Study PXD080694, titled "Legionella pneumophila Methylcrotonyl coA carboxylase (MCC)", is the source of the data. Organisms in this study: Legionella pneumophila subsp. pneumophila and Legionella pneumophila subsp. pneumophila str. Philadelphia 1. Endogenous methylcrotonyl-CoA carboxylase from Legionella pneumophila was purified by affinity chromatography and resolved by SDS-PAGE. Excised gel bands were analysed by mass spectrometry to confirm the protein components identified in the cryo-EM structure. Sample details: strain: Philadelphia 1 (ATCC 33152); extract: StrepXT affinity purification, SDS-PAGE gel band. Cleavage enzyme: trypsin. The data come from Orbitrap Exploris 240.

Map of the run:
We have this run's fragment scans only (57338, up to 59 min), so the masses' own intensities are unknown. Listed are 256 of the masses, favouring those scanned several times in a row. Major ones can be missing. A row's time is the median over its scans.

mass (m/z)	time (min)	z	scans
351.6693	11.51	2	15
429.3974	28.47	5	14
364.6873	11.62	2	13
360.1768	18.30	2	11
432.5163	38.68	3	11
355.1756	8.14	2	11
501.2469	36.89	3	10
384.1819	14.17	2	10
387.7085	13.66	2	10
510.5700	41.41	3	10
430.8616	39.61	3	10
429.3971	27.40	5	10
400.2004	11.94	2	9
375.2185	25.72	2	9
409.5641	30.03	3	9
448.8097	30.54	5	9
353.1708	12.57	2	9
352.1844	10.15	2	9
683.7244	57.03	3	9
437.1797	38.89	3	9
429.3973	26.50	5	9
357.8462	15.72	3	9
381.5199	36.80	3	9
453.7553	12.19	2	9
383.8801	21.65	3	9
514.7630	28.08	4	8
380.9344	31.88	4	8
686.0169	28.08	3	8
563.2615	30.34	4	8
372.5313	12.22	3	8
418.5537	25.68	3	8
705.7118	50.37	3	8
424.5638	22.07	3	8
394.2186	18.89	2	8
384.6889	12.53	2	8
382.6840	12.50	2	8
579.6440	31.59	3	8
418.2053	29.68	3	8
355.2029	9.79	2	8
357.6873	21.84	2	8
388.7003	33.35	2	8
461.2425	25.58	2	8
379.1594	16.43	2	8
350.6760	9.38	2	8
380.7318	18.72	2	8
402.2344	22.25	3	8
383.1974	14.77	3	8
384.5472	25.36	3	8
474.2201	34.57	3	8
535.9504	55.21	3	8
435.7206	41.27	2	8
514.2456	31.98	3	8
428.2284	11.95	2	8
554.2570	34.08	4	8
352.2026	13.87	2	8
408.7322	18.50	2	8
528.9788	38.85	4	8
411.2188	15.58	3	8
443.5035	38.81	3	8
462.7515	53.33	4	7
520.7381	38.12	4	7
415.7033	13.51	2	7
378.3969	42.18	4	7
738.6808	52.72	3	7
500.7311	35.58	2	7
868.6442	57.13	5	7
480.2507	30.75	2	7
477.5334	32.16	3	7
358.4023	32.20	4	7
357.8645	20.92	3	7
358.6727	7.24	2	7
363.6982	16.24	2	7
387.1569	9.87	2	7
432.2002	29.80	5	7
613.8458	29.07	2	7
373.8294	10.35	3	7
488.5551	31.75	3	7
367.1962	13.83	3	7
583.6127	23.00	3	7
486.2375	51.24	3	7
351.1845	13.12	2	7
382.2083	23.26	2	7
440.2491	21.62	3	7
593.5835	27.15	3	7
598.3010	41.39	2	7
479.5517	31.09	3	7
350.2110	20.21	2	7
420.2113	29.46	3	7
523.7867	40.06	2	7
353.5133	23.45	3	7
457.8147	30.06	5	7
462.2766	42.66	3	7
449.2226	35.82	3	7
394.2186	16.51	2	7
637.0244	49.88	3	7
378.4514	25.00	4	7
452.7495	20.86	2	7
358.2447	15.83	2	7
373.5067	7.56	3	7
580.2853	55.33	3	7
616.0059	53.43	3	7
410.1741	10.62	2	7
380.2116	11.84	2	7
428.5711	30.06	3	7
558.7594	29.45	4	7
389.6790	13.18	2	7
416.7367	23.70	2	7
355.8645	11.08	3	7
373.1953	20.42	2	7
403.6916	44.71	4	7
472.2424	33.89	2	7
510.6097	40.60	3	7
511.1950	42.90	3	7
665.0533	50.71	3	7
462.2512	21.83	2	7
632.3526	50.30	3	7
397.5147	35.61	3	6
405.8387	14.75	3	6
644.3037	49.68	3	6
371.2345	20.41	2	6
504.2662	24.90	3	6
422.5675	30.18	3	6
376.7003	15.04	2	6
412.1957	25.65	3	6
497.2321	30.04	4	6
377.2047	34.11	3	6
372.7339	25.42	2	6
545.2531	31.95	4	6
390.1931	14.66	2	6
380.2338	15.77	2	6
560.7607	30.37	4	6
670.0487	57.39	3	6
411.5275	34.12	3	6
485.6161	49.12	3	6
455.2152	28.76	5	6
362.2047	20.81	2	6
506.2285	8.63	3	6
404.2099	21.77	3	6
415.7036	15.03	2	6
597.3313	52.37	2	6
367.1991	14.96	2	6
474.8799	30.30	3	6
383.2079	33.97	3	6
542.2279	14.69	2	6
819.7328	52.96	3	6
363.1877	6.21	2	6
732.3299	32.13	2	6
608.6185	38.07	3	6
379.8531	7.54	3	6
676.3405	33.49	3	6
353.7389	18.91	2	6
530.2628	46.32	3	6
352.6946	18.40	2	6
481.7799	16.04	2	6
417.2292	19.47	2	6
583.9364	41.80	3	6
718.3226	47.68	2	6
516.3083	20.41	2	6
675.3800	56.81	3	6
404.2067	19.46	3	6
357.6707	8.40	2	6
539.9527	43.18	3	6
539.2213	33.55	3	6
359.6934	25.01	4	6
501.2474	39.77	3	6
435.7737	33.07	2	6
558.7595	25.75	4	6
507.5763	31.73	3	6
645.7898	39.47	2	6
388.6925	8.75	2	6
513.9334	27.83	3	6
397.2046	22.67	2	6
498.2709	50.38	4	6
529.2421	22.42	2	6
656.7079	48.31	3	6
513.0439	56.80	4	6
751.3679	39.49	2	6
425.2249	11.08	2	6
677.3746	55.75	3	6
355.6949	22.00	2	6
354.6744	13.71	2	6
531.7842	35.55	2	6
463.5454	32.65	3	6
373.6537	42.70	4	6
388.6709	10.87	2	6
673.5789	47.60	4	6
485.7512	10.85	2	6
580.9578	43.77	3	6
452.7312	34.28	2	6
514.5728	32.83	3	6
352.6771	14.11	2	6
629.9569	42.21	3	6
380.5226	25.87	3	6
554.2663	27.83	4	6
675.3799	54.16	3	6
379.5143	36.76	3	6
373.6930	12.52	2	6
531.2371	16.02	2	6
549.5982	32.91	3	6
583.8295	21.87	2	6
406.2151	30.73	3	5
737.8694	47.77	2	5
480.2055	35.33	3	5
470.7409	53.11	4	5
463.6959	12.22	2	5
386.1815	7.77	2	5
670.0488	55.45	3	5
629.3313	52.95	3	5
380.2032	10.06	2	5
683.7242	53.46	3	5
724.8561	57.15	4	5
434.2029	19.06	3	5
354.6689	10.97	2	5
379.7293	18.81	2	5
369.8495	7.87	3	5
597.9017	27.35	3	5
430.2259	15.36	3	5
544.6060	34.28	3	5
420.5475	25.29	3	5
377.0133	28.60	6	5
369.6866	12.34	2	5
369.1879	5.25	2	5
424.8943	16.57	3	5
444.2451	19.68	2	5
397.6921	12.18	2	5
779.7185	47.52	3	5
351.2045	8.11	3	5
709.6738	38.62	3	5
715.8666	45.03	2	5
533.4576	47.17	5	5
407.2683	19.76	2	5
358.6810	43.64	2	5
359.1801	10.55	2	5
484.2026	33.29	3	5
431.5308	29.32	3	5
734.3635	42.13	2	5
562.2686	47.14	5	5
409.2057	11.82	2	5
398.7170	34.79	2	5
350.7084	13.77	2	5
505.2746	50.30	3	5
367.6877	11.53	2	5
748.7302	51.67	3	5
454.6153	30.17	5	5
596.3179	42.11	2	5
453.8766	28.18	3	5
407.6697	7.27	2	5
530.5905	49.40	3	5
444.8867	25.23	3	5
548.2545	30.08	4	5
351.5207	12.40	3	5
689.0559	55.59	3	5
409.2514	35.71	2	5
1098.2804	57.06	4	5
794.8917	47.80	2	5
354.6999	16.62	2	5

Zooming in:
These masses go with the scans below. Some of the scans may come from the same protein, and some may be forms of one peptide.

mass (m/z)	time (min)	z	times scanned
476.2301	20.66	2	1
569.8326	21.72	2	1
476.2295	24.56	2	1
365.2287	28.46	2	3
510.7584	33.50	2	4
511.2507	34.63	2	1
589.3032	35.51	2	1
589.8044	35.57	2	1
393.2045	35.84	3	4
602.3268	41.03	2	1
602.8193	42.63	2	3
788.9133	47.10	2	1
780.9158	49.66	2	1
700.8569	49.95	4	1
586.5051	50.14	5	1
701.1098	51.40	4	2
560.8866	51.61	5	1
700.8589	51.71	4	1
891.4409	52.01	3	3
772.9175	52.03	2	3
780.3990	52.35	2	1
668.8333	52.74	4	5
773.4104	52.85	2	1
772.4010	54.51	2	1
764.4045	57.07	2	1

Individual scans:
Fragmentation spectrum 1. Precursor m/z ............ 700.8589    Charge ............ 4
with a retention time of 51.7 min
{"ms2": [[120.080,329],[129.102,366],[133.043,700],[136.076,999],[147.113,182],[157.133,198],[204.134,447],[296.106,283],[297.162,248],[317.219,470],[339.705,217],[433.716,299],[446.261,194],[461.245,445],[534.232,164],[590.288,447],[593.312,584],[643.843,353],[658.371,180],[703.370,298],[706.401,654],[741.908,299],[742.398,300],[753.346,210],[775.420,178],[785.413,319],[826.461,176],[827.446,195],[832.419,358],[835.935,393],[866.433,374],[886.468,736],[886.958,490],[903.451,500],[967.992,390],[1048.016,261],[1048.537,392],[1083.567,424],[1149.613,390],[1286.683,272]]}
Explained peaks: y1+ 147.113 | y2+ 204.134 | y3+ 317.219 | y4+ 446.261 | y10+ 1149.613 | y11+ 1286.683 | y11++ 643.843 | y13++ 741.908 | y14++ 785.413 | y15++ 835.935 | y16++ 886.468 | y17++ 967.992 | b6+ 593.312 | b6++ 297.162 | b7+ 706.401 | b8+ 866.433 | b8++ 433.716 | b19++ 1048.016 | y1-H2O+ 129.102 | immonium F 120.080 | immonium C(cam) 133.043 | immonium Y 136.076
Proposed peptide: KHAQGAIC(cam)YTTSPVHTLDNFLELGK, probability 99%
Protein: Oxaloacetate decarboxylase alpha subunit (lpg0466, Q5ZYA6)

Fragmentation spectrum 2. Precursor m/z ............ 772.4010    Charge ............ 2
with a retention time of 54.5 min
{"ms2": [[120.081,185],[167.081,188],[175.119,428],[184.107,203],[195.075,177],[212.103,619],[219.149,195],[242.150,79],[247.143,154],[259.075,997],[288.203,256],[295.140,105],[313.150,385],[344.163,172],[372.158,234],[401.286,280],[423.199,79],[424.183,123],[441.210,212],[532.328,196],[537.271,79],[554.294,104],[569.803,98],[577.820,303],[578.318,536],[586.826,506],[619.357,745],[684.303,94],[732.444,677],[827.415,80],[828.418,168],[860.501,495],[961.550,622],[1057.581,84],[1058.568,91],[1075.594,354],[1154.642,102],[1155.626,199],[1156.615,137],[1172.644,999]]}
Explained peaks: y1+ 175.119 | y2+ 288.203 | y3+ 401.286 | y4+ 532.328 | y5+ 619.357 | y6+ 732.444 | y7+ 860.501 | y8+ 961.550 | y9+ 1075.594 | y10+ 1172.644 | y10++ 586.826 | b2+ 259.075 | b3+ 372.158 | b6+ 684.303 | y9-H2O+ 1057.581 | y9-NH3+ 1058.568 | y10-H2O+ 1154.642 | y10-NH3+ 1155.626 | y10-H2O++ 577.820 | y10-NH3++ 578.318 | b2-CH4SO+ 195.075 | a3+ 344.163 | int. PN-CO 184.107 | int. PN 212.103 | int. QL 242.150 | int. PNT-H2O 295.140 | int. PNT 313.150 | int. PNTQ 441.210 | int. PNTQL 554.294
Proposed peptide: (pyro)-QM(ox)LPNTQLSMLLR, probability 99%
Protein: Oxaloacetate decarboxylase alpha subunit (lpg0466, Q5ZYA6)

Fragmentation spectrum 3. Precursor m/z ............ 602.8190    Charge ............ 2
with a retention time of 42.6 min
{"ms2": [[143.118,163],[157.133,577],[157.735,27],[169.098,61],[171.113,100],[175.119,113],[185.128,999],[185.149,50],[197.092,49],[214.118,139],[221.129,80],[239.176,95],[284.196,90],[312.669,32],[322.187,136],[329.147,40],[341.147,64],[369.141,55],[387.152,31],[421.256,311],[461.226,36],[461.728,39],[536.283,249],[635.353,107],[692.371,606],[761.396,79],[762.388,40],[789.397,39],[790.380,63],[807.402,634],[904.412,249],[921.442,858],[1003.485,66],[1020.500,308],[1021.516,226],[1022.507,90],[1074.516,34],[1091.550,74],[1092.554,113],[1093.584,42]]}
Explained peaks: y1+ 175.119 | y2+ 322.187 | y3+ 421.256 | y4+ 536.283 | y5+ 635.353 | y6+ 692.371 | y7+ 807.402 | y8+ 921.442 | y8++ 461.226 | y9+ 1020.500 | y10+ 1091.550 | b2+ 185.128 | b3+ 284.196 | y7-H2O+ 789.397 | y7-NH3+ 790.380 | y8-NH3+ 904.412 | y9-NH3+ 1003.485 | y10-NH3+ 1074.516 | a2+ 157.133 | int. AV-CO 143.118 | int. AV 171.113 | int. VN 214.118 | int. VNN(deam) 329.147 | int. N(deam)GVD 387.152 | y8++ isotope 461.728
Proposed peptide: LAVNN(deam)GVDVFR, probability 99%
Protein: Oxaloacetate decarboxylase alpha subunit (lpg0466, Q5ZYA6)

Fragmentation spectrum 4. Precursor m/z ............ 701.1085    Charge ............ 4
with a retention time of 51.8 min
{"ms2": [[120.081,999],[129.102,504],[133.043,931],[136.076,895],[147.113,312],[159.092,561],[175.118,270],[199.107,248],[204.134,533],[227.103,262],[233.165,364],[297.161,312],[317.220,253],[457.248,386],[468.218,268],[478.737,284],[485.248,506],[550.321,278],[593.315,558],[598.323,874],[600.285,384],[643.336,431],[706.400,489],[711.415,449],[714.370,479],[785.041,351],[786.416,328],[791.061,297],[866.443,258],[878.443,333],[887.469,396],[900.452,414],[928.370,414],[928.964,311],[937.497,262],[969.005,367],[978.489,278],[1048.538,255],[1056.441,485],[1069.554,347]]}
Explained peaks: y1+ 147.113 | y2+ 204.134 | y3+ 317.220 | b6+ 593.315 | b6++ 297.161 | b7+ 706.400 | y1-H2O+ 129.102 | immonium F 120.081 | immonium C(cam) 133.043 | immonium Y 136.076
Proposed peptide: KHAQGAIC(cam)YTTSPVHTLDNFLELGK selected as M+1, probability 90%
Protein: Oxaloacetate decarboxylase alpha subunit (lpg0466, Q5ZYA6)

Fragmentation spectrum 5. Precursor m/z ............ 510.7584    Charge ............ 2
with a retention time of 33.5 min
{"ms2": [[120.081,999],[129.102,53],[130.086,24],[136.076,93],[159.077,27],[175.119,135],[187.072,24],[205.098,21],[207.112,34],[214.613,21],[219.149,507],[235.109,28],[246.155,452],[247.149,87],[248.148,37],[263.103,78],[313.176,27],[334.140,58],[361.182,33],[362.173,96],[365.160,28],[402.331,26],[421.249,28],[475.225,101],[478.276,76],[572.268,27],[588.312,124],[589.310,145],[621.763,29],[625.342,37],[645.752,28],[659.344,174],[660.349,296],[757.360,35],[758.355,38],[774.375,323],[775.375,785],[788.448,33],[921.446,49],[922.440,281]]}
Explained peaks: y1+ 175.119 | y2+ 246.155 | y3+ 361.182 | y4+ 475.225 | y5+ 588.312 | y6+ 659.344 | y7+ 774.375 | y8+ 921.446 | b2+ 247.149 | b3+ 362.173 | b7+ 775.375 | b7-H2O+ 757.360 | a2+ 219.149 | int. DA-CO 159.077 | int. DA 187.072 | int. FD-CO 235.109 | int. FD 263.103 | int. FDA 334.140 | immonium F 120.081
Proposed peptide: VFDALNDAR, probability 99%
Protein: Oxaloacetate decarboxylase alpha subunit (lpg0466, Q5ZYA6)

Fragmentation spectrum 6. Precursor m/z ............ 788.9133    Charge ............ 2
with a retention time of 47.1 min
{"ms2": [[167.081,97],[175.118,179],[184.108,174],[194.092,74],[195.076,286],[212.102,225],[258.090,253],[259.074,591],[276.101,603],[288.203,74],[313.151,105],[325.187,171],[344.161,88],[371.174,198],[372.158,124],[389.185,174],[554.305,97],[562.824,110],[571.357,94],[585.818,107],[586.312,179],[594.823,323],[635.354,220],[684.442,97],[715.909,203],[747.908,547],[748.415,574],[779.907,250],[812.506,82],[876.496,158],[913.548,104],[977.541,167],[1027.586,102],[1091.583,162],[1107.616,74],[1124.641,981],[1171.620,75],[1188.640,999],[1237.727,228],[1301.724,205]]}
Explained peaks: y1+ 175.118 | y2+ 288.203 | y5+ 635.354 | y7+ 876.496 | y8+ 977.541 | y9+ 1091.583 | y10+ 1188.640 | y10++ 594.823 | y11+ 1301.724 | b2+ 276.101 | b3+ 389.185 | y5-CH4SO+ 571.357 | y6-CH4SO+ 684.442 | y8-CH4SO+ 913.548 | y9-CH4SO+ 1027.586 | y10-CH4SO+ 1124.641 | y10-NH3+ 1171.620 | y10-CH4SO++ 562.824 | y10-H2O++ 585.818 | y10-NH3++ 586.312 | y11-CH4SO+ 1237.727 | b2-CH4SO+ 212.102 | b2-H2O+ 258.090 | b2-NH3+ 259.074 | b3-CH4SO+ 325.187 | b3-H2O+ 371.174 | b3-NH3+ 372.158 | precursor-H2O++ 779.907 | int. PNT 313.151
Proposed peptide: QM(ox)LPNTQLSM(ox)LLR, probability 99%
Protein: Oxaloacetate decarboxylase alpha subunit (lpg0466, Q5ZYA6)

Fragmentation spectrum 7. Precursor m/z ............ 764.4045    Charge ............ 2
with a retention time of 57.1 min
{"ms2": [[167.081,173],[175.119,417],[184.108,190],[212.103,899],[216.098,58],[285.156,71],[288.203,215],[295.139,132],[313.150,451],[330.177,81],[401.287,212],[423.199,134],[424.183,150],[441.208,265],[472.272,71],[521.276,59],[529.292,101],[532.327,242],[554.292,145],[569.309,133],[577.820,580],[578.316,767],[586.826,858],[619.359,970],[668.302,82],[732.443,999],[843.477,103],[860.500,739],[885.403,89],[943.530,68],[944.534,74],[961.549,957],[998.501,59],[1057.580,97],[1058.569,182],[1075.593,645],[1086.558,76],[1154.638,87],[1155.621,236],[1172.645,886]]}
Relative to scan 2, the neutral mass is about 15.99 Da lighter. Shared peaks include scan 2's y4+, y5+, y6+, y7+, y8+, y9+, y10+ and y10++. Shifted by that mass: that scan's b6+ to 668.302.
Explained peaks: y1+ 175.119 | y2+ 288.203 | y3+ 401.287 | y4+ 532.327 | y5+ 619.359 | y6+ 732.443 | y7+ 860.500 | y8+ 961.549 | y9+ 1075.593 | y10+ 1172.645 | y10++ 586.826 | b6+ 668.302 | y7-NH3+ 843.477 | y8-H2O+ 943.530 | y8-H2O++ 472.272 | y9-H2O+ 1057.580 | y9-NH3+ 1058.569 | y9-H2O++ 529.292 | y10-H2O+ 1154.638 | y10-NH3+ 1155.621 | y10-H2O++ 577.820 | y10-NH3++ 578.316 | int. PN-CO 184.108 | int. PN 212.103 | int. NT 216.098 | int. PNT-H2O 295.139 | int. PNT 313.150 | int. PNTQ 441.208 | int. PNTQL 554.292 | y8-H2O+ isotope 944.534
Proposed peptide: (pyro)-QMLPNTQLSMLLR, probability 99%
Protein: Oxaloacetate decarboxylase alpha subunit (lpg0466, Q5ZYA6)

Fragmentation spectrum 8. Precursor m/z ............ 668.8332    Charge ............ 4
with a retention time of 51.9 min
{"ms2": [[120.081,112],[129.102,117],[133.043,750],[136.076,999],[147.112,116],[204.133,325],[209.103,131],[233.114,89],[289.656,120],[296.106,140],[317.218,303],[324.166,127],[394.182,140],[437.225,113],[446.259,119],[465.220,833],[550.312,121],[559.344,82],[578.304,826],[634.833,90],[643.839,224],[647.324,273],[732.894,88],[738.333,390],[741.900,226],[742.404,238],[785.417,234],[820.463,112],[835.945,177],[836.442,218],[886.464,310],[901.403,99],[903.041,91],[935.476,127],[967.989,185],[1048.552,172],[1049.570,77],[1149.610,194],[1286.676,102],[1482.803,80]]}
Compared with scan 1, this peptide measures about 128.10 Da lighter. Recurring here: that scan's y10+, y11+, y11++, y13++, y14++, y15++, y16++ and y17++. Shifted by that mass, divided by the ion's charge: that scan's b6+ to 465.220 (b5+ here), b6++ to 233.114 (b5++ here), b7+ to 578.304 (b6+ here), b8+ to 738.333 (b7+ here).
Explained peaks: y1+ 147.112 | y2+ 204.133 | y3+ 317.218 | y4+ 446.259 | y5+ 559.344 | y7+ 820.463 | y8+ 935.476 | y9+ 1048.552 | y10+ 1149.610 | y11+ 1286.676 | y11++ 643.839 | y13+ 1482.803 | y13++ 741.900 | y14++ 785.417 | y15++ 835.945 | y16++ 886.464 | y17++ 967.989 | b2+ 209.103 | b4+ 394.182 | b5+ 465.220 | b5++ 233.114 | b6+ 578.304 | b6++ 289.656 | b7+ 738.333 | b8+ 901.403 | y1-H2O+ 129.102 | y11-H2O++ 634.833 | y13-H2O++ 732.894 | a5+ 437.225 | a6+ 550.312 | immonium F 120.081 | immonium C(cam) 133.043 | immonium Y 136.076 | y13++ isotope 742.404 | y15++ isotope 836.442
Proposed peptide: HAQGAIC(cam)YTTSPVHTLDNFLELGK, probability 99%
Protein: Oxaloacetate decarboxylase alpha subunit (lpg0466, Q5ZYA6)

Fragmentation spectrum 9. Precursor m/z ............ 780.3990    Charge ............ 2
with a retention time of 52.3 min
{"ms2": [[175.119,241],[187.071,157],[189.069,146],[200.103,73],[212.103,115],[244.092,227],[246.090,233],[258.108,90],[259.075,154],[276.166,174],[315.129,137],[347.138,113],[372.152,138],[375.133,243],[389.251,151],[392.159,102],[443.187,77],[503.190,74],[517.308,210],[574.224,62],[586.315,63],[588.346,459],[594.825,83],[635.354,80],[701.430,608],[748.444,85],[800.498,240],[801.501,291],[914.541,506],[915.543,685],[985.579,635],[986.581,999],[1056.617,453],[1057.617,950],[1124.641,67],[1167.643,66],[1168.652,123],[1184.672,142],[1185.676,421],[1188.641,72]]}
Against scan 2, this peptide measures about 16.00 Da heavier. Shared peaks include scan 2's b2+ and y1+. Moved by the same mass, divided by the ion's charge: that scan's y5+ to 635.354, y6+ to 748.444, y10+ to 1188.641, y10++ to 594.825.
Explained peaks: y1+ 175.119 | y5+ 635.354 | y6+ 748.444 | y10+ 1188.641 | y10++ 594.825 | b2+ 259.075 | y10-CH4SO+ 1124.641 | y10-NH3++ 586.315
Proposed peptide: (pyro)-QM(ox)LPNTQLSM(ox)LLR, probability 90%
Protein: Oxaloacetate decarboxylase alpha subunit (lpg0466, Q5ZYA6)

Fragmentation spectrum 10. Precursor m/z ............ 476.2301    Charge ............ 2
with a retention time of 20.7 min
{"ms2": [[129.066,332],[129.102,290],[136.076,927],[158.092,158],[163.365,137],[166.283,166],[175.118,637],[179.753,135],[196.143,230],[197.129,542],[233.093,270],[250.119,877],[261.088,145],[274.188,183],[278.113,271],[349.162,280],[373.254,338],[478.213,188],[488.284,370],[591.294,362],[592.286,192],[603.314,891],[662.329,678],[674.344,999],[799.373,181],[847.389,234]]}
Explained peaks: y1+ 175.118 | y2+ 274.188 | y3+ 373.254 | y4+ 488.284 | y5+ 603.314 | y6+ 674.344 | b2+ 278.113 | y1-NH3+ 158.092 | b2-NH3+ 261.088 | a2+ 250.119 | immonium Y 136.076
Proposed peptide: NYADDVVR, probability 99%
Protein: Oxaloacetate decarboxylase alpha subunit (lpg0466, Q5ZYA6)

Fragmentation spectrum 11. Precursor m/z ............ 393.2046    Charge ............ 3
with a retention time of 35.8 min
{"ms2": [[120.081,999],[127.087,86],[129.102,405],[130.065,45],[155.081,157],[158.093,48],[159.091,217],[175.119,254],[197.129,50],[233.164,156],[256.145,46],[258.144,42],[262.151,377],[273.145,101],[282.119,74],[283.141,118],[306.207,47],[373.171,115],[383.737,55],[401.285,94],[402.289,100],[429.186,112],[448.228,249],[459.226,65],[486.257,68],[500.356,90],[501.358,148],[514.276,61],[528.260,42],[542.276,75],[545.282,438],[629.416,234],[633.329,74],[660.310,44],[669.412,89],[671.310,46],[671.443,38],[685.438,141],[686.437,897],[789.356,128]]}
Explained peaks: y1+ 175.119 | y2+ 262.151 | y3+ 448.228 | y4+ 545.282 | y4++ 273.145 | y5+ 660.310 | y6+ 789.356 | y7++ 459.226 | b5+ 633.329 | y1-NH3+ 158.093 | y4-NH3+ 528.260 | a2+ 233.164 | int. KE 258.144 | int. KED 373.171 | int. LKED 486.257 | immonium F 120.081 | immonium W 159.091
Proposed peptide: FLKEDPWSR, probability 99%
Protein: Oxaloacetate decarboxylase alpha subunit (lpg0466, Q5ZYA6)

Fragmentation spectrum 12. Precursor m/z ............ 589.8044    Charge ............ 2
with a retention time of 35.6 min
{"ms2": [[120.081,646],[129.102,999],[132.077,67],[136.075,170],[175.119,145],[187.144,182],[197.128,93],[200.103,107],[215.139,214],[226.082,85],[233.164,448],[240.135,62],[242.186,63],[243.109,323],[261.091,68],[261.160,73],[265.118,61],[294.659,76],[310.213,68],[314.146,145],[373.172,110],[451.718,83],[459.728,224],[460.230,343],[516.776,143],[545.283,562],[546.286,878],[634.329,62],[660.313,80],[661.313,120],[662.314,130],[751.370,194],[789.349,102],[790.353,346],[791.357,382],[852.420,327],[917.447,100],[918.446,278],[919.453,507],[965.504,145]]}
Explained peaks: y1+ 175.119 | y4+ 545.283 | y5+ 660.313 | y6+ 789.349 | y7+ 917.447 | b2+ 261.160 | a2+ 233.164 | int. KED 373.172 | immonium F 120.081 | y4+ isotope 546.286 | y5+ isotope 661.313 | y6+ isotope 790.353 | y7+ isotope 918.446
Proposed peptide: FLKEDPWSR selected as M+1, probability 90%
Protein: Oxaloacetate decarboxylase alpha subunit (lpg0466, Q5ZYA6)

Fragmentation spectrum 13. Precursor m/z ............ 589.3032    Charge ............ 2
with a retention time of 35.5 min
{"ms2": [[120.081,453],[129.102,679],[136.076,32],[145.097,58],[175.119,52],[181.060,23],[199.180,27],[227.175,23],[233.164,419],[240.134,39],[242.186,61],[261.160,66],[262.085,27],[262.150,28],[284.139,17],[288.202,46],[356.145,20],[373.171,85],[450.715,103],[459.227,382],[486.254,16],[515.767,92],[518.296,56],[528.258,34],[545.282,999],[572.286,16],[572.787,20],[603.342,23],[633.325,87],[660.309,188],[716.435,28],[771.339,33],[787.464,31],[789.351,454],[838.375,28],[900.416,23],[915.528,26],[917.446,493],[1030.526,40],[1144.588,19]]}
The same neutral mass as scan 11, at another charge and at about the same time. The peaks in common include that scan's b5+, y1+, y2+, y4+, y5+, y6+ and y7++.
Explained peaks: y1+ 175.119 | y2+ 262.150 | y4+ 545.282 | y5+ 660.309 | y6+ 789.351 | y7+ 917.446 | y7++ 459.227 | y8+ 1030.526 | y8++ 515.767 | b2+ 261.160 | b4+ 518.296 | b5+ 633.325 | y4-NH3+ 528.258 | y6-H2O+ 771.339 | y7-NH3+ 900.416 | y7-NH3++ 450.715 | a2+ 233.164 | int. LK 242.186 | int. PW 284.139 | int. KED 373.171 | int. LKED 486.254 | immonium F 120.081
Proposed peptide: FLKEDPWSR, probability 99%
Protein: Oxaloacetate decarboxylase alpha subunit (lpg0466, Q5ZYA6)

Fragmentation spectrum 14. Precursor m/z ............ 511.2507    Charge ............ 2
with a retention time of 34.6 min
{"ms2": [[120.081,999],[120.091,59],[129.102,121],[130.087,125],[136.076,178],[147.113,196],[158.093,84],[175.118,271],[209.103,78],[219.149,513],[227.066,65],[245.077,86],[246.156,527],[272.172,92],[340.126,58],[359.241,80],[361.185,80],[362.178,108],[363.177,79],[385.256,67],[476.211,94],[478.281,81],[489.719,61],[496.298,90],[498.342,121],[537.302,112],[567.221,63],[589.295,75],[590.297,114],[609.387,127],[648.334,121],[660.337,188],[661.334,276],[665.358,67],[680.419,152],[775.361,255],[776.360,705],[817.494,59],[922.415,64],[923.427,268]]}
Against scan 5, the neutral mass is about 0.98 Da heavier. Shared peaks include scan 5's b3+, y1+, y2+ and y3+. Moved by the same mass: that scan's b7+ to 776.360, y4+ to 476.211, y5+ to 589.295, y6+ to 660.337, y7+ to 775.361.
Explained peaks: y1+ 175.118 | y2+ 246.156 | y3+ 361.185 | y4+ 476.211 | y5+ 589.295 | y6+ 660.337 | y7+ 775.361 | y8+ 922.415 | b3+ 362.178 | b7+ 776.360 | y1-NH3+ 158.093 | a2+ 219.149 | immonium F 120.081
Proposed peptide: VFDALN(deam)DAR, probability 99%
Protein: Oxaloacetate decarboxylase alpha subunit (lpg0466, Q5ZYA6)

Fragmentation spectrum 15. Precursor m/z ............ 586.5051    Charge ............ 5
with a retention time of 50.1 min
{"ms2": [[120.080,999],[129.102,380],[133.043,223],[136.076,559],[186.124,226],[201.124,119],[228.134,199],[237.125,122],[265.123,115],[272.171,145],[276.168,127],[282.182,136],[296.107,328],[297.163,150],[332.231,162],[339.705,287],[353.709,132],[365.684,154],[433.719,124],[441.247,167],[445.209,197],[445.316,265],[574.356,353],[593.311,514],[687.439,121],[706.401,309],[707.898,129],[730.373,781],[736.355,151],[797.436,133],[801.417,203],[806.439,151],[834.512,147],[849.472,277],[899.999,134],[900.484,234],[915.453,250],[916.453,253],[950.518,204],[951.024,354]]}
Compared with scan 1, the neutral mass is about 128.08 Da heavier. The peaks in common include scan 1's b6+, b6++, b7+ and b8++. Shifted by that mass, divided by the ion's charge: that scan's y4+ to 574.356 (y5+ here), y11++ to 707.898 (y12++ here), y14++ to 849.472 (y15++ here), y16++ to 950.518 (y17++ here).
Explained peaks: y3+ 332.231 | y4+ 445.316 | y5+ 574.356 | y6+ 687.439 | y7+ 834.512 | y12++ 707.898 | y15++ 849.472 | y16++ 899.999 | y17++ 950.518 | b6+ 593.311 | b6++ 297.163 | b7+ 706.401 | b7++ 353.709 | b8++ 433.719 | y1-H2O+ 129.102 | y14-NH3++ 797.436 | int. GK 186.124 | immonium F 120.080 | immonium C(cam) 133.043 | immonium Y 136.076 | y17++ isotope 951.024
Proposed peptide: KHAQGAIC(cam)YTTSPVHTLDNFLELGKK, probability 90%
Protein: Oxaloacetate decarboxylase alpha subunit (lpg0466, Q5ZYA6)

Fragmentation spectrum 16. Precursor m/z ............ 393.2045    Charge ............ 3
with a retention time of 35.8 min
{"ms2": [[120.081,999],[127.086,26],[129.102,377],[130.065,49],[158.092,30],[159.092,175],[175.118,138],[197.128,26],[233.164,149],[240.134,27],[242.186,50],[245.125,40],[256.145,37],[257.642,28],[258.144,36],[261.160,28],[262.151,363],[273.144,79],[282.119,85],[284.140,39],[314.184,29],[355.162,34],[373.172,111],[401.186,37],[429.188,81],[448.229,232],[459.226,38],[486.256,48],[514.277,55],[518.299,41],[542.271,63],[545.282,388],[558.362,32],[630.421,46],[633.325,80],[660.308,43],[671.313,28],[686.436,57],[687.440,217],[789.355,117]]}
Same neutral mass as scan 13, in a different charge state and at about the same time. Shared peaks include that scan's b4+, b5+, y1+, y2+, y4+, y5+, y6+ and y7++.
Explained peaks: y1+ 175.118 | y2+ 262.151 | y3+ 448.229 | y4+ 545.282 | y4++ 273.144 | y5+ 660.308 | y6+ 789.355 | y7++ 459.226 | b2+ 261.160 | b4+ 518.299 | b5+ 633.325 | y1-NH3+ 158.092 | y2-NH3+ 245.125 | a2+ 233.164 | int. KE-H2O 240.134 | int. LK 242.186 | int. PW-CO 256.145 | int. KE 258.144 | int. PW 284.140 | int. KED-H2O 355.162 | int. KED 373.172 | int. LKED 486.256 | immonium F 120.081 | immonium W 159.092
Proposed peptide: FLKEDPWSR, probability 99%
Protein: Oxaloacetate decarboxylase alpha subunit (lpg0466, Q5ZYA6)

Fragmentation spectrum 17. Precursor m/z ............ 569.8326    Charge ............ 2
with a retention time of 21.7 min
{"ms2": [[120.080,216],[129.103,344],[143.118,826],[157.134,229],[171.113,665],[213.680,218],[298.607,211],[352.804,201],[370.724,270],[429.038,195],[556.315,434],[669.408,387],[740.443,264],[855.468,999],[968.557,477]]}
Explained peaks: y4+ 556.315 | y5+ 669.408 | y6+ 740.443 | y6++ 370.724 | y7+ 855.468 | y8+ 968.557 | b2+ 171.113 | y1-H2O+ 129.103 | a2+ 143.118
Proposed peptide: VAIDAIK(cam)SHK, probability 45%; or VAIDAIKSH(cam)K, probability 25%; or other, probability 30%
Positional isomers that this scan does not fully resolve.
Protein: Oxaloacetate decarboxylase alpha subunit (lpg0466, Q5ZYA6), if the peptide is right

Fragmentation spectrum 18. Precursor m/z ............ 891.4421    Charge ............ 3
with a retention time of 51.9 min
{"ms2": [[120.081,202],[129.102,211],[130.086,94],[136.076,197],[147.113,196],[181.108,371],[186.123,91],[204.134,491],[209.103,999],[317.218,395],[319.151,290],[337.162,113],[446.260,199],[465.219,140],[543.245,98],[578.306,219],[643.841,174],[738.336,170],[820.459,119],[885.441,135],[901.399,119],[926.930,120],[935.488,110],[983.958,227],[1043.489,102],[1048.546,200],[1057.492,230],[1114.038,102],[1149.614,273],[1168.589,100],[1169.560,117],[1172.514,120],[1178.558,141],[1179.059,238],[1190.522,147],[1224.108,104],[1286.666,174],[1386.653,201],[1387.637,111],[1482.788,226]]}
Same neutral mass as scan 8, at another charge and at about the same time. Recurring here: that scan's y3+, y4+, y7+, y8+, y10+, y11+, y11++ and y13+.
Explained peaks: y1+ 147.113 | y2+ 204.134 | y3+ 317.218 | y4+ 446.260 | y7+ 820.459 | y8+ 935.488 | y10+ 1149.614 | y11+ 1286.666 | y11++ 643.841 | y13+ 1482.788 | y21++ 1168.589 | b2+ 209.103 | b3+ 337.162 | b5+ 465.219 | b6+ 578.306 | b7+ 738.336 | b8+ 901.399 | b11+ 1190.522 | b13+ 1386.653 | b17++ 926.930 | b18++ 983.958 | b19++ 1057.492 | b20++ 1114.038 | b21++ 1178.558 | y1-H2O+ 129.102 | y1-NH3+ 130.086 | y2-H2O+ 186.123 | y22-NH3++ 1224.108 | b3-H2O+ 319.151 | b10-H2O++ 543.245 | b11-H2O+ 1172.514 | b21-H2O++ 1169.560 | a2+ 181.108 | precursor-H2O+++ 885.441 | immonium F 120.081 | immonium Y 136.076 | b21++ isotope 1179.059
Proposed peptide: HAQGAIC(cam)YTTSPVHTLDNFLELGK, probability 99%
Protein: Oxaloacetate decarboxylase alpha subunit (lpg0466, Q5ZYA6)

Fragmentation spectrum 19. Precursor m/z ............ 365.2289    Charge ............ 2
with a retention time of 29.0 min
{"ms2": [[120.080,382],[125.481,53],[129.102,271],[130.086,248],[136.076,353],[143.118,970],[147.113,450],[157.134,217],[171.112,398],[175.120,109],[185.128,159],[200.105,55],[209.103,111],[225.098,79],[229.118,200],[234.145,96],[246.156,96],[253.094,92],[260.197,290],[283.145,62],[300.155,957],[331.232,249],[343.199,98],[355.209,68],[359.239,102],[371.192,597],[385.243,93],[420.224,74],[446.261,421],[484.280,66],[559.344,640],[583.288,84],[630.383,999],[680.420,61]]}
Explained peaks: y1+ 147.113 | y2+ 260.197 | y3+ 331.232 | y4+ 446.261 | y5+ 559.344 | y6+ 630.383 | b2+ 171.112 | y1-H2O+ 129.102 | y1-NH3+ 130.086 | a2+ 143.118 | int. AI-CO 157.134 | int. AI 185.128 | int. ID 229.118 | int. AID 300.155 | int. AIDA 371.192
Proposed peptide: VAIDAIK, probability 99%
Protein: Oxaloacetate decarboxylase alpha subunit (lpg0466, Q5ZYA6)

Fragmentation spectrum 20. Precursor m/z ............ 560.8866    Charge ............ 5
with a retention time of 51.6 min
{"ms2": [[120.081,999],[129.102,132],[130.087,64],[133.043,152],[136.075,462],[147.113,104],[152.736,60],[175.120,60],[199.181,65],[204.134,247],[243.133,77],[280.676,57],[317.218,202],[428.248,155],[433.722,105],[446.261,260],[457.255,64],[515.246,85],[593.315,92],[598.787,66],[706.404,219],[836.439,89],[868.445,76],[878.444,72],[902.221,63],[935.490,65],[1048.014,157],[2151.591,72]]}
The same neutral mass as scan 1, in a different charge state and at about the same time. Shared peaks include that scan's b6+, b7+, b8++, b19++, y1+, y2+, y3+ and y4+.
Explained peaks: y1+ 147.113 | y2+ 204.134 | y3+ 317.218 | y4+ 446.261 | y8+ 935.490 | b6+ 593.315 | b7+ 706.404 | b8++ 433.722 | b9++ 515.246 | b19++ 1048.014 | y1-H2O+ 129.102 | y1-NH3+ 130.087 | y4-H2O+ 428.248 | int. LE 243.133 | immonium F 120.081 | immonium C(cam) 133.043 | immonium Y 136.075
Proposed peptide: KHAQGAIC(cam)YTTSPVHTLDNFLELGK, probability 90%
Protein: Oxaloacetate decarboxylase alpha subunit (lpg0466, Q5ZYA6)

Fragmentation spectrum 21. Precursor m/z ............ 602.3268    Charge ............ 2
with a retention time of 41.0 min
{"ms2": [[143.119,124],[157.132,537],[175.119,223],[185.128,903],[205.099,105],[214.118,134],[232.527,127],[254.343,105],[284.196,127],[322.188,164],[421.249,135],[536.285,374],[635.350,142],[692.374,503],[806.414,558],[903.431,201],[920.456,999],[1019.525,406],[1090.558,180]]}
Compared with scan 3, the neutral mass is about 0.98 Da lighter. The peaks in common include that scan's b2+, b3+, y1+, y2+, y3+, y4+, y5+ and y6+. Shifted by that mass: scan 3's y7+ to 806.414, y8+ to 920.456, y9+ to 1019.525, y10+ to 1090.558.
Explained peaks: y1+ 175.119 | y2+ 322.188 | y3+ 421.249 | y4+ 536.285 | y5+ 635.350 | y6+ 692.374 | y7+ 806.414 | y8+ 920.456 | y9+ 1019.525 | y10+ 1090.558 | b2+ 185.128 | b3+ 284.196 | y8-NH3+ 903.431 | a2+ 157.132 | int. VN 214.118
Proposed peptide: LAVNNGVDVFR, probability 99%
Protein: Oxaloacetate decarboxylase alpha subunit (lpg0466, Q5ZYA6)

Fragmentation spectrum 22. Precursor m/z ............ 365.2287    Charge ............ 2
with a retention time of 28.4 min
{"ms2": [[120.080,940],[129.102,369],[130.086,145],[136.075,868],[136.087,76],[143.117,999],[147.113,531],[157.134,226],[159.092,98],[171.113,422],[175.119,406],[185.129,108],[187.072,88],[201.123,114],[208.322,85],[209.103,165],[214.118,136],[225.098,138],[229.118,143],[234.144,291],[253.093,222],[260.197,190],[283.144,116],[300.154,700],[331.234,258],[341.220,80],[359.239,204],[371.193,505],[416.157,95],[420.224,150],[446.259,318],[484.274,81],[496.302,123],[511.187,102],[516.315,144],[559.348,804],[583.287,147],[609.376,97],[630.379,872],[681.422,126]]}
The same precursor as scan 19. The peaks in common include scan 19's b2+, y1+, y2+, y3+, y4+, y5+ and y6+.
Explained peaks: y1+ 147.113 | y2+ 260.197 | y3+ 331.234 | y4+ 446.259 | y5+ 559.348 | y6+ 630.379 | b2+ 171.113 | y1-H2O+ 129.102 | y1-NH3+ 130.086 | a2+ 143.117 | int. AID 300.154 | int. AIDA 371.193
Proposed peptide: VAIDAIK, probability 99%
Protein: Oxaloacetate decarboxylase alpha subunit (lpg0466, Q5ZYA6)

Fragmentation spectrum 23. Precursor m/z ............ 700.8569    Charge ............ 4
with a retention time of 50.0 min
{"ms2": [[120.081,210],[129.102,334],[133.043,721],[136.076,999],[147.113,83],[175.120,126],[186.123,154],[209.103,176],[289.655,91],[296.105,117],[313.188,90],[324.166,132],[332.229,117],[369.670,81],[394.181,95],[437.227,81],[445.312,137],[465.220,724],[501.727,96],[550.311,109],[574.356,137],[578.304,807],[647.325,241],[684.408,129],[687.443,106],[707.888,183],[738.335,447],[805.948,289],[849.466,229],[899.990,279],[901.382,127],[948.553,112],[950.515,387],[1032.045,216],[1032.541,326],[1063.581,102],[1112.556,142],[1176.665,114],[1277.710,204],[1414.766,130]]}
Compared with scan 15, the neutral mass is about 128.09 Da lighter. The peaks in common include scan 15's y3+, y4+, y5+, y6+, y12++, y15++, y16++ and y17++. Shifted by that mass, divided by the ion's charge: scan 15's b6+ to 465.220 (b5+ here), b7+ to 578.304 (b6+ here), b7++ to 289.655 (b6++ here), b8++ to 369.670 (b7++ here).
Explained peaks: y1+ 147.113 | y3+ 332.229 | y4+ 445.312 | y5+ 574.356 | y6+ 687.443 | y8+ 948.553 | y9+ 1063.581 | y10+ 1176.665 | y11+ 1277.710 | y12+ 1414.766 | y12++ 707.888 | y14++ 805.948 | y15++ 849.466 | y16++ 899.990 | y17++ 950.515 | y18++ 1032.045 | b2+ 209.103 | b4+ 394.181 | b5+ 465.220 | b6+ 578.304 | b6++ 289.655 | b7+ 738.335 | b7++ 369.670 | b9++ 501.727 | y1-H2O+ 129.102 | a5+ 437.227 | a6+ 550.311 | int. GK 186.123 | immonium F 120.081 | immonium C(cam) 133.043 | immonium Y 136.076 | y18++ isotope 1032.541
Proposed peptide: HAQGAIC(cam)YTTSPVHTLDNFLELGKK, probability 99%
Protein: Oxaloacetate decarboxylase alpha subunit (lpg0466, Q5ZYA6)

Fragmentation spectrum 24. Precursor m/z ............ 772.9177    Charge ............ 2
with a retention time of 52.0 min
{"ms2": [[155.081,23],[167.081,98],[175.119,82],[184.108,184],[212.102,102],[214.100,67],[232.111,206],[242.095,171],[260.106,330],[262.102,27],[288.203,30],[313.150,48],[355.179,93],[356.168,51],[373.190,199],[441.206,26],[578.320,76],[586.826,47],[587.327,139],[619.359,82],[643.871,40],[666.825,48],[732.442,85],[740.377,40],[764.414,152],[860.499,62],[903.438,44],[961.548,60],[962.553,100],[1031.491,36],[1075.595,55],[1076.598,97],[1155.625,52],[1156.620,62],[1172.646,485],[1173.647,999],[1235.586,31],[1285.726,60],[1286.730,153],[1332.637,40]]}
Against scan 7, this peptide measures about 17.03 Da heavier. The peaks in common include that scan's y2+, y5+, y6+, y7+, y8+, y9+, y10+ and y10++.
Explained peaks: y1+ 175.119 | y2+ 288.203 | y5+ 619.359 | y6+ 732.442 | y7+ 860.499 | y8+ 961.548 | y9+ 1075.595 | y10+ 1172.646 | y10++ 586.826 | y11+ 1285.726 | b2+ 260.106 | b3+ 373.190 | y10-NH3+ 1155.625 | b2-H2O+ 242.095 | b3-H2O+ 355.179 | a2+ 232.111 | int. PN-CO 184.108 | int. PN 212.102 | int. PNT 313.150 | int. PNTQ 441.206 | y10-NH3+ isotope 1156.620
Proposed peptide: QMLPNTQLSMLLR, probability 99%
Protein: Oxaloacetate decarboxylase alpha subunit (lpg0466, Q5ZYA6)

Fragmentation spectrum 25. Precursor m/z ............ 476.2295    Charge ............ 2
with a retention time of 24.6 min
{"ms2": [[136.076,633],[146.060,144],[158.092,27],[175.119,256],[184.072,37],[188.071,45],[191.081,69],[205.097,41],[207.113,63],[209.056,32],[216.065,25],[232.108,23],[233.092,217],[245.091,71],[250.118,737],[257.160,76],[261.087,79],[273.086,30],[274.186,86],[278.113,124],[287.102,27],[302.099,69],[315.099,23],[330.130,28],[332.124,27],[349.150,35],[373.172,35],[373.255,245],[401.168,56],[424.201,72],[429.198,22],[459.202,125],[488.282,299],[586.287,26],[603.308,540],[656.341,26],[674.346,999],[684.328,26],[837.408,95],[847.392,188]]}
The same precursor as scan 10, but 4 min later. The peaks in common include scan 10's b2+, y1+, y2+, y3+, y4+, y5+ and y6+.
Explained peaks: y1+ 175.119 | y2+ 274.186 | y3+ 373.255 | y4+ 488.282 | y5+ 603.308 | y6+ 674.346 | y7+ 837.408 | b2+ 278.113 | b3+ 349.150 | y1-NH3+ 158.092 | y2-NH3+ 257.160 | y5-NH3+ 586.287 | y6-H2O+ 656.341 | b2-NH3+ 261.087 | b3-NH3+ 332.124 | a2+ 250.118 | int. ADD 302.099 | int. DDV 330.130 | int. ADDV 401.168 | int. DDVV 429.198 | immonium Y 136.076
Proposed peptide: NYADDVVR, probability 99%
Protein: Oxaloacetate decarboxylase alpha subunit (lpg0466, Q5ZYA6)

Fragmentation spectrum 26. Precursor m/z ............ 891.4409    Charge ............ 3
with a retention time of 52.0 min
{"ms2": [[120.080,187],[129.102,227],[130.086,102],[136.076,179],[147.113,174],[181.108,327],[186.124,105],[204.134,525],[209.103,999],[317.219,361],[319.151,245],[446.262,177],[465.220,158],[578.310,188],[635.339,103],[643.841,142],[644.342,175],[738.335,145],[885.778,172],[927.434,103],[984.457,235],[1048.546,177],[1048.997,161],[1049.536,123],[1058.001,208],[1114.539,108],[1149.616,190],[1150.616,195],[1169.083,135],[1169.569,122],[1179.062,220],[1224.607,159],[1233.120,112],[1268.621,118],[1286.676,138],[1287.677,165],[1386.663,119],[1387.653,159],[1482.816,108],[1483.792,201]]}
The same neutral mass as scan 8, in a different charge state and at about the same time. Recurring here: that scan's b7+, y1+, y2+, y3+, y4+, y10+, y11+ and y11++.
Explained peaks: y1+ 147.113 | y2+ 204.134 | y3+ 317.219 | y4+ 446.262 | y10+ 1149.616 | y11+ 1286.676 | y11++ 643.841 | b2+ 209.103 | b5+ 465.220 | b6+ 578.310 | b7+ 738.335 | y1-H2O+ 129.102 | y1-NH3+ 130.086 | y2-H2O+ 186.124 | b3-H2O+ 319.151 | a2+ 181.108 | immonium F 120.080 | immonium Y 136.076 | y11++ isotope 644.342 | y10+ isotope 1150.616 | y11+ isotope 1287.677
Proposed peptide: HAQGAIC(cam)YTTSPVHTLDNFLELGK, probability 90%
Protein: Oxaloacetate decarboxylase alpha subunit (lpg0466, Q5ZYA6)

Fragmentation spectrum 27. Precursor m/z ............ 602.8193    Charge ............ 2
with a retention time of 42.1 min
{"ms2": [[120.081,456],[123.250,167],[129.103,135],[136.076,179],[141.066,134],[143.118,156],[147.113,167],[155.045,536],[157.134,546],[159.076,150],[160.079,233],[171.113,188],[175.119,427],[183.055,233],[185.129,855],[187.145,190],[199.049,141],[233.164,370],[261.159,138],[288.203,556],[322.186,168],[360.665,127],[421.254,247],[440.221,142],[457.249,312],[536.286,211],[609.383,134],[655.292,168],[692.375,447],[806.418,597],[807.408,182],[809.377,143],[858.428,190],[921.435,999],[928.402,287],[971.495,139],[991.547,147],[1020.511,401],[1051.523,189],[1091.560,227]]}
The same precursor as scan 3. A modification may sit on another residue here, which would move the fragments between the two sites. Recurring here: scan 3's y1+, y2+, y3+, y4+, y6+, y8+, y9+ and y10+.
Explained peaks: y1+ 175.119 | y2+ 322.186 | y3+ 421.254 | y4+ 536.286 | y6+ 692.375 | y7+ 806.418 | y8+ 921.435 | y9+ 1020.511 | y10+ 1091.560 | b2+ 185.129 | a2+ 157.134 | int. AV-CO 143.118 | int. AV 171.113 | immonium F 120.081
Proposed peptide: LAVN(deam)NGVDVFR, probability 55%; or LAVNN(deam)GVDVFR, probability 45%
Positional isomers that this scan does not fully resolve.
Protein: Oxaloacetate decarboxylase alpha subunit (lpg0466, Q5ZYA6)

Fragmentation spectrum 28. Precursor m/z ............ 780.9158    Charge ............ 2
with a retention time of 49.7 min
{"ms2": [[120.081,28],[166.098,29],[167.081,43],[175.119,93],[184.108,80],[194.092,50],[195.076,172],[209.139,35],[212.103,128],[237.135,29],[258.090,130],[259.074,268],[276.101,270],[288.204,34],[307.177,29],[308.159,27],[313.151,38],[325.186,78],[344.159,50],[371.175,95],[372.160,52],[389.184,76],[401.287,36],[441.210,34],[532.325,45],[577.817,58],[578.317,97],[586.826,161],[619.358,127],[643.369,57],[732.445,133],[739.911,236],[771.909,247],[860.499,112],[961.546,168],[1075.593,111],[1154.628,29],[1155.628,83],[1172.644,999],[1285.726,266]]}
Compared with scan 6, this peptide measures about 16.00 Da lighter. The peaks in common include scan 6's b2+, b3+, y1+ and y2+. Shifted by that mass: scan 6's y5+ to 619.358, y7+ to 860.499, y8+ to 961.546, y9+ to 1075.593, y10+ to 1172.644.
Explained peaks: y1+ 175.119 | y2+ 288.204 | y3+ 401.287 | y4+ 532.325 | y5+ 619.358 | y6+ 732.445 | y7+ 860.499 | y8+ 961.546 | y9+ 1075.593 | y10+ 1172.644 | y10++ 586.826 | y11+ 1285.726 | y11++ 643.369 | b2+ 276.101 | b3+ 389.184 | y10-H2O+ 1154.628 | y10-NH3+ 1155.628 | y10-H2O++ 577.817 | y10-NH3++ 578.317 | b2-CH4SO+ 212.103 | b2-H2O+ 258.090 | b2-NH3+ 259.074 | b3-CH4SO+ 325.186 | b3-H2O+ 371.175 | b3-NH3+ 372.160 | precursor-H2O++ 771.909 | int. PNT 313.151 | int. NTQ 344.159 | int. PNTQ 441.210
Proposed peptide: QM(ox)LPNTQLSMLLR, probability 99%
Protein: Oxaloacetate decarboxylase alpha subunit (lpg0466, Q5ZYA6)

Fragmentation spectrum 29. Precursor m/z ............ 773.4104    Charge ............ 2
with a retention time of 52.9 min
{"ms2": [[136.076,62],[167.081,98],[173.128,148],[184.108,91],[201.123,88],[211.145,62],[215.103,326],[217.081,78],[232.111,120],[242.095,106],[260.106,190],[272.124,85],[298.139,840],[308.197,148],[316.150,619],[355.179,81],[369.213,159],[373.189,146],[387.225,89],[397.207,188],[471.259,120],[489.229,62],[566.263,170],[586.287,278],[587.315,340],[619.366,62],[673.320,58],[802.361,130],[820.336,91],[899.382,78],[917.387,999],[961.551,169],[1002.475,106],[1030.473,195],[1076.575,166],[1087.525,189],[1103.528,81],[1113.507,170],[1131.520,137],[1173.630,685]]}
Compared with scan 24, the neutral mass is about 0.99 Da heavier. Recurring here: scan 24's b2+, b3+, y5+ and y8+. Shifted by that mass, divided by the ion's charge: that scan's y9+ to 1076.575, y10+ to 1173.630, y10++ to 587.315.
Explained peaks: y5+ 619.366 | y8+ 961.551 | y9+ 1076.575 | y10+ 1173.630 | y10++ 587.315 | b2+ 260.106 | b3+ 373.189 | b2-H2O+ 242.095 | b3-H2O+ 355.179 | a2+ 232.111
Proposed peptide: QMLPN(deam)TQLSMLLR, probability 85%; or other, probability 15%
Protein: Oxaloacetate decarboxylase alpha subunit (lpg0466, Q5ZYA6)

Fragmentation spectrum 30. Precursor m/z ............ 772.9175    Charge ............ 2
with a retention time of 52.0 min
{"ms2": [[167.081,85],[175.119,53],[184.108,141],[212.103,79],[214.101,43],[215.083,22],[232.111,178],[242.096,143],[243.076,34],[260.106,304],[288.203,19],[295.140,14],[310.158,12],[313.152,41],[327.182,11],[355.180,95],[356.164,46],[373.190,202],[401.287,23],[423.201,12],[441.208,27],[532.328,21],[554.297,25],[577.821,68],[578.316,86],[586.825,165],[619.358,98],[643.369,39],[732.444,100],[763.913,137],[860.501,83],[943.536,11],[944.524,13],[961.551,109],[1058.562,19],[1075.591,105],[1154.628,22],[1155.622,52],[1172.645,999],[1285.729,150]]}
Same precursor as scan 24 and at about the same time. Shared peaks include scan 24's y5+, y6+, y7+, y8+, y9+, y10+, y10++ and y11+.
Explained peaks: y1+ 175.119 | y2+ 288.203 | y3+ 401.287 | y4+ 532.328 | y5+ 619.358 | y6+ 732.444 | y7+ 860.501 | y8+ 961.551 | y9+ 1075.591 | y10+ 1172.645 | y10++ 586.825 | y11+ 1285.729 | y11++ 643.369 | b2+ 260.106 | b3+ 373.190 | y8-H2O+ 943.536 | y8-NH3+ 944.524 | y9-NH3+ 1058.562 | y10-H2O+ 1154.628 | y10-NH3+ 1155.622 | y10-H2O++ 577.821 | y10-NH3++ 578.316 | b2-H2O+ 242.096 | b2-NH3+ 243.076 | b3-H2O+ 355.180 | b3-NH3+ 356.164 | a2+ 232.111 | precursor-H2O++ 763.913 | int. PN-CO 184.108 | int. PN 212.103 | int. PNT-H2O 295.140 | int. PNT 313.152 | int. PNTQ 441.208 | int. PNTQL 554.297
Proposed peptide: QMLPNTQLSMLLR, probability 99%
Protein: Oxaloacetate decarboxylase alpha subunit (lpg0466, Q5ZYA6)

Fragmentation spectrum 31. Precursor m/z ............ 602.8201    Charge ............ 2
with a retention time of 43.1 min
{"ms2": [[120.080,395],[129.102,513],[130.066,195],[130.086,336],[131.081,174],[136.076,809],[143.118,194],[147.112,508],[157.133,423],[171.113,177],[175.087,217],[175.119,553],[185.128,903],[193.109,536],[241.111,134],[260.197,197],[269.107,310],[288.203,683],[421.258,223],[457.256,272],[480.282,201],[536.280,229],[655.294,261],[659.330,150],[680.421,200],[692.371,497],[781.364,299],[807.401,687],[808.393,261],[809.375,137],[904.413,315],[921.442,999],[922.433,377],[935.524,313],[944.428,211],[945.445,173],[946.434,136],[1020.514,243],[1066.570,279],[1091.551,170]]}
Same precursor as scan 3. The peaks in common include scan 3's y1+, y3+, y4+, y6+, y7+, y8+, y9+ and y10+.
Explained peaks: y1+ 175.119 | y3+ 421.258 | y4+ 536.280 | y6+ 692.371 | y7+ 807.401 | y8+ 921.442 | y9+ 1020.514 | y10+ 1091.551 | b2+ 185.128 | y8-NH3+ 904.413 | a2+ 157.133 | int. AV-CO 143.118 | int. AV 171.113 | immonium F 120.080
Proposed peptide: LAVNN(deam)GVDVFR, probability 99%
Protein: Oxaloacetate decarboxylase alpha subunit (lpg0466, Q5ZYA6)

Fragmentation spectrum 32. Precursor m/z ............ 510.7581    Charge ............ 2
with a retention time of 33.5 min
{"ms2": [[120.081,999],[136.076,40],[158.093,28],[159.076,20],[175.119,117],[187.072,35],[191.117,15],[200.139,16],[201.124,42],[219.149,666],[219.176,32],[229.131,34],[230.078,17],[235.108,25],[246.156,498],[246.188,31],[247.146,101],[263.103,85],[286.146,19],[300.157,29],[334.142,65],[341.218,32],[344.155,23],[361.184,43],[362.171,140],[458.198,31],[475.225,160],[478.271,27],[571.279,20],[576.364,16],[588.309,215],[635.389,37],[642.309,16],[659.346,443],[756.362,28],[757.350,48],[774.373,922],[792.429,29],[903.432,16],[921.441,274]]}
Same precursor as scan 5 and at about the same time. The peaks in common include that scan's y1+, y2+, y3+, y4+, y5+, y6+, y7+ and y8+.
Explained peaks: y1+ 175.119 | y2+ 246.156 | y3+ 361.184 | y4+ 475.225 | y5+ 588.309 | y6+ 659.346 | y7+ 774.373 | y8+ 921.441 | b2+ 247.146 | b3+ 362.171 | y1-NH3+ 158.093 | y4-NH3+ 458.198 | y5-NH3+ 571.279 | y5-NH3++ 286.146 | y7-H2O+ 756.362 | y8-H2O+ 903.432 | b2-H2O+ 229.131 | b7-H2O+ 757.350 | a2+ 219.149 | int. DA-CO 159.076 | int. DA 187.072 | int. ND 230.078 | int. FD-CO 235.108 | int. FD 263.103 | int. DAL 300.157 | int. FDA 334.142 | immonium F 120.081
Proposed peptide: VFDALNDAR, probability 99%
Protein: Oxaloacetate decarboxylase alpha subunit (lpg0466, Q5ZYA6)

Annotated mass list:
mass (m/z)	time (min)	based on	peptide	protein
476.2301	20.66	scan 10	NYADDVVR	Oxaloacetate decarboxylase alpha subunit (Q5ZYA6)
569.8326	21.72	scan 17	VAIDAIK(cam)SHK (only a guess)	Oxaloacetate decarboxylase alpha subunit (Q5ZYA6), if the peptide is right
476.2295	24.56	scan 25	NYADDVVR	Oxaloacetate decarboxylase alpha subunit (Q5ZYA6)
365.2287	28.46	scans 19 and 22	VAIDAIK	Oxaloacetate decarboxylase alpha subunit (Q5ZYA6)
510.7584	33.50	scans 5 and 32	VFDALNDAR	Oxaloacetate decarboxylase alpha subunit (Q5ZYA6)
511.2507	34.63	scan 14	VFDALN(deam)DAR	Oxaloacetate decarboxylase alpha subunit (Q5ZYA6)
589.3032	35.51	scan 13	FLKEDPWSR	Oxaloacetate decarboxylase alpha subunit (Q5ZYA6)
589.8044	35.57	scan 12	FLKEDPWSR selected as M+1	Oxaloacetate decarboxylase alpha subunit (Q5ZYA6)
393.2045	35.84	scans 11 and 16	FLKEDPWSR	Oxaloacetate decarboxylase alpha subunit (Q5ZYA6)
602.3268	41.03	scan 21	LAVNNGVDVFR	Oxaloacetate decarboxylase alpha subunit (Q5ZYA6)
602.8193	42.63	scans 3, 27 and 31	LAVNN(deam)GVDVFR	Oxaloacetate decarboxylase alpha subunit (Q5ZYA6)
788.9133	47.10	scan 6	QM(ox)LPNTQLSM(ox)LLR	Oxaloacetate decarboxylase alpha subunit (Q5ZYA6)
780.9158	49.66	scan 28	QM(ox)LPNTQLSMLLR	Oxaloacetate decarboxylase alpha subunit (Q5ZYA6)
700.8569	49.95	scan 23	HAQGAIC(cam)YTTSPVHTLDNFLELGKK	Oxaloacetate decarboxylase alpha subunit (Q5ZYA6)
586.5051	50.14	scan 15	KHAQGAIC(cam)YTTSPVHTLDNFLELGKK	Oxaloacetate decarboxylase alpha subunit (Q5ZYA6)
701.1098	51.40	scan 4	KHAQGAIC(cam)YTTSPVHTLDNFLELGK selected as M+1	Oxaloacetate decarboxylase alpha subunit (Q5ZYA6)
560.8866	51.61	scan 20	KHAQGAIC(cam)YTTSPVHTLDNFLELGK	Oxaloacetate decarboxylase alpha subunit (Q5ZYA6)
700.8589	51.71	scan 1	KHAQGAIC(cam)YTTSPVHTLDNFLELGK	Oxaloacetate decarboxylase alpha subunit (Q5ZYA6)
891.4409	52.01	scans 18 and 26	HAQGAIC(cam)YTTSPVHTLDNFLELGK	Oxaloacetate decarboxylase alpha subunit (Q5ZYA6)
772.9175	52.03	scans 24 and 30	QMLPNTQLSMLLR	Oxaloacetate decarboxylase alpha subunit (Q5ZYA6)
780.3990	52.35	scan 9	(pyro)-QM(ox)LPNTQLSM(ox)LLR	Oxaloacetate decarboxylase alpha subunit (Q5ZYA6)
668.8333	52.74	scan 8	HAQGAIC(cam)YTTSPVHTLDNFLELGK	Oxaloacetate decarboxylase alpha subunit (Q5ZYA6)
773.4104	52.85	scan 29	QMLPN(deam)TQLSMLLR	Oxaloacetate decarboxylase alpha subunit (Q5ZYA6)
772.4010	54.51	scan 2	(pyro)-QM(ox)LPNTQLSMLLR	Oxaloacetate decarboxylase alpha subunit (Q5ZYA6)
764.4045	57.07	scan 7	(pyro)-QMLPNTQLSMLLR	Oxaloacetate decarboxylase alpha subunit (Q5ZYA6)

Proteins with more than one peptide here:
- Scans 1, 2, 3, 4, 5, 6, 7, 8, 9, 10, 11, 12, 13, 14, 15, 16, 18, 19, 20, 21, 22, 23, 24, 25, 26, 27, 28, 29, 30, 31 and 32: 10 peptides of Oxaloacetate decarboxylase alpha subunit (lpg0466, Q5ZYA6). These scans cover residues 63-71, 77-89, 98-105, 110-129, 133-139 and 143-168 of its 602 residues. Scan 17 may belong here too.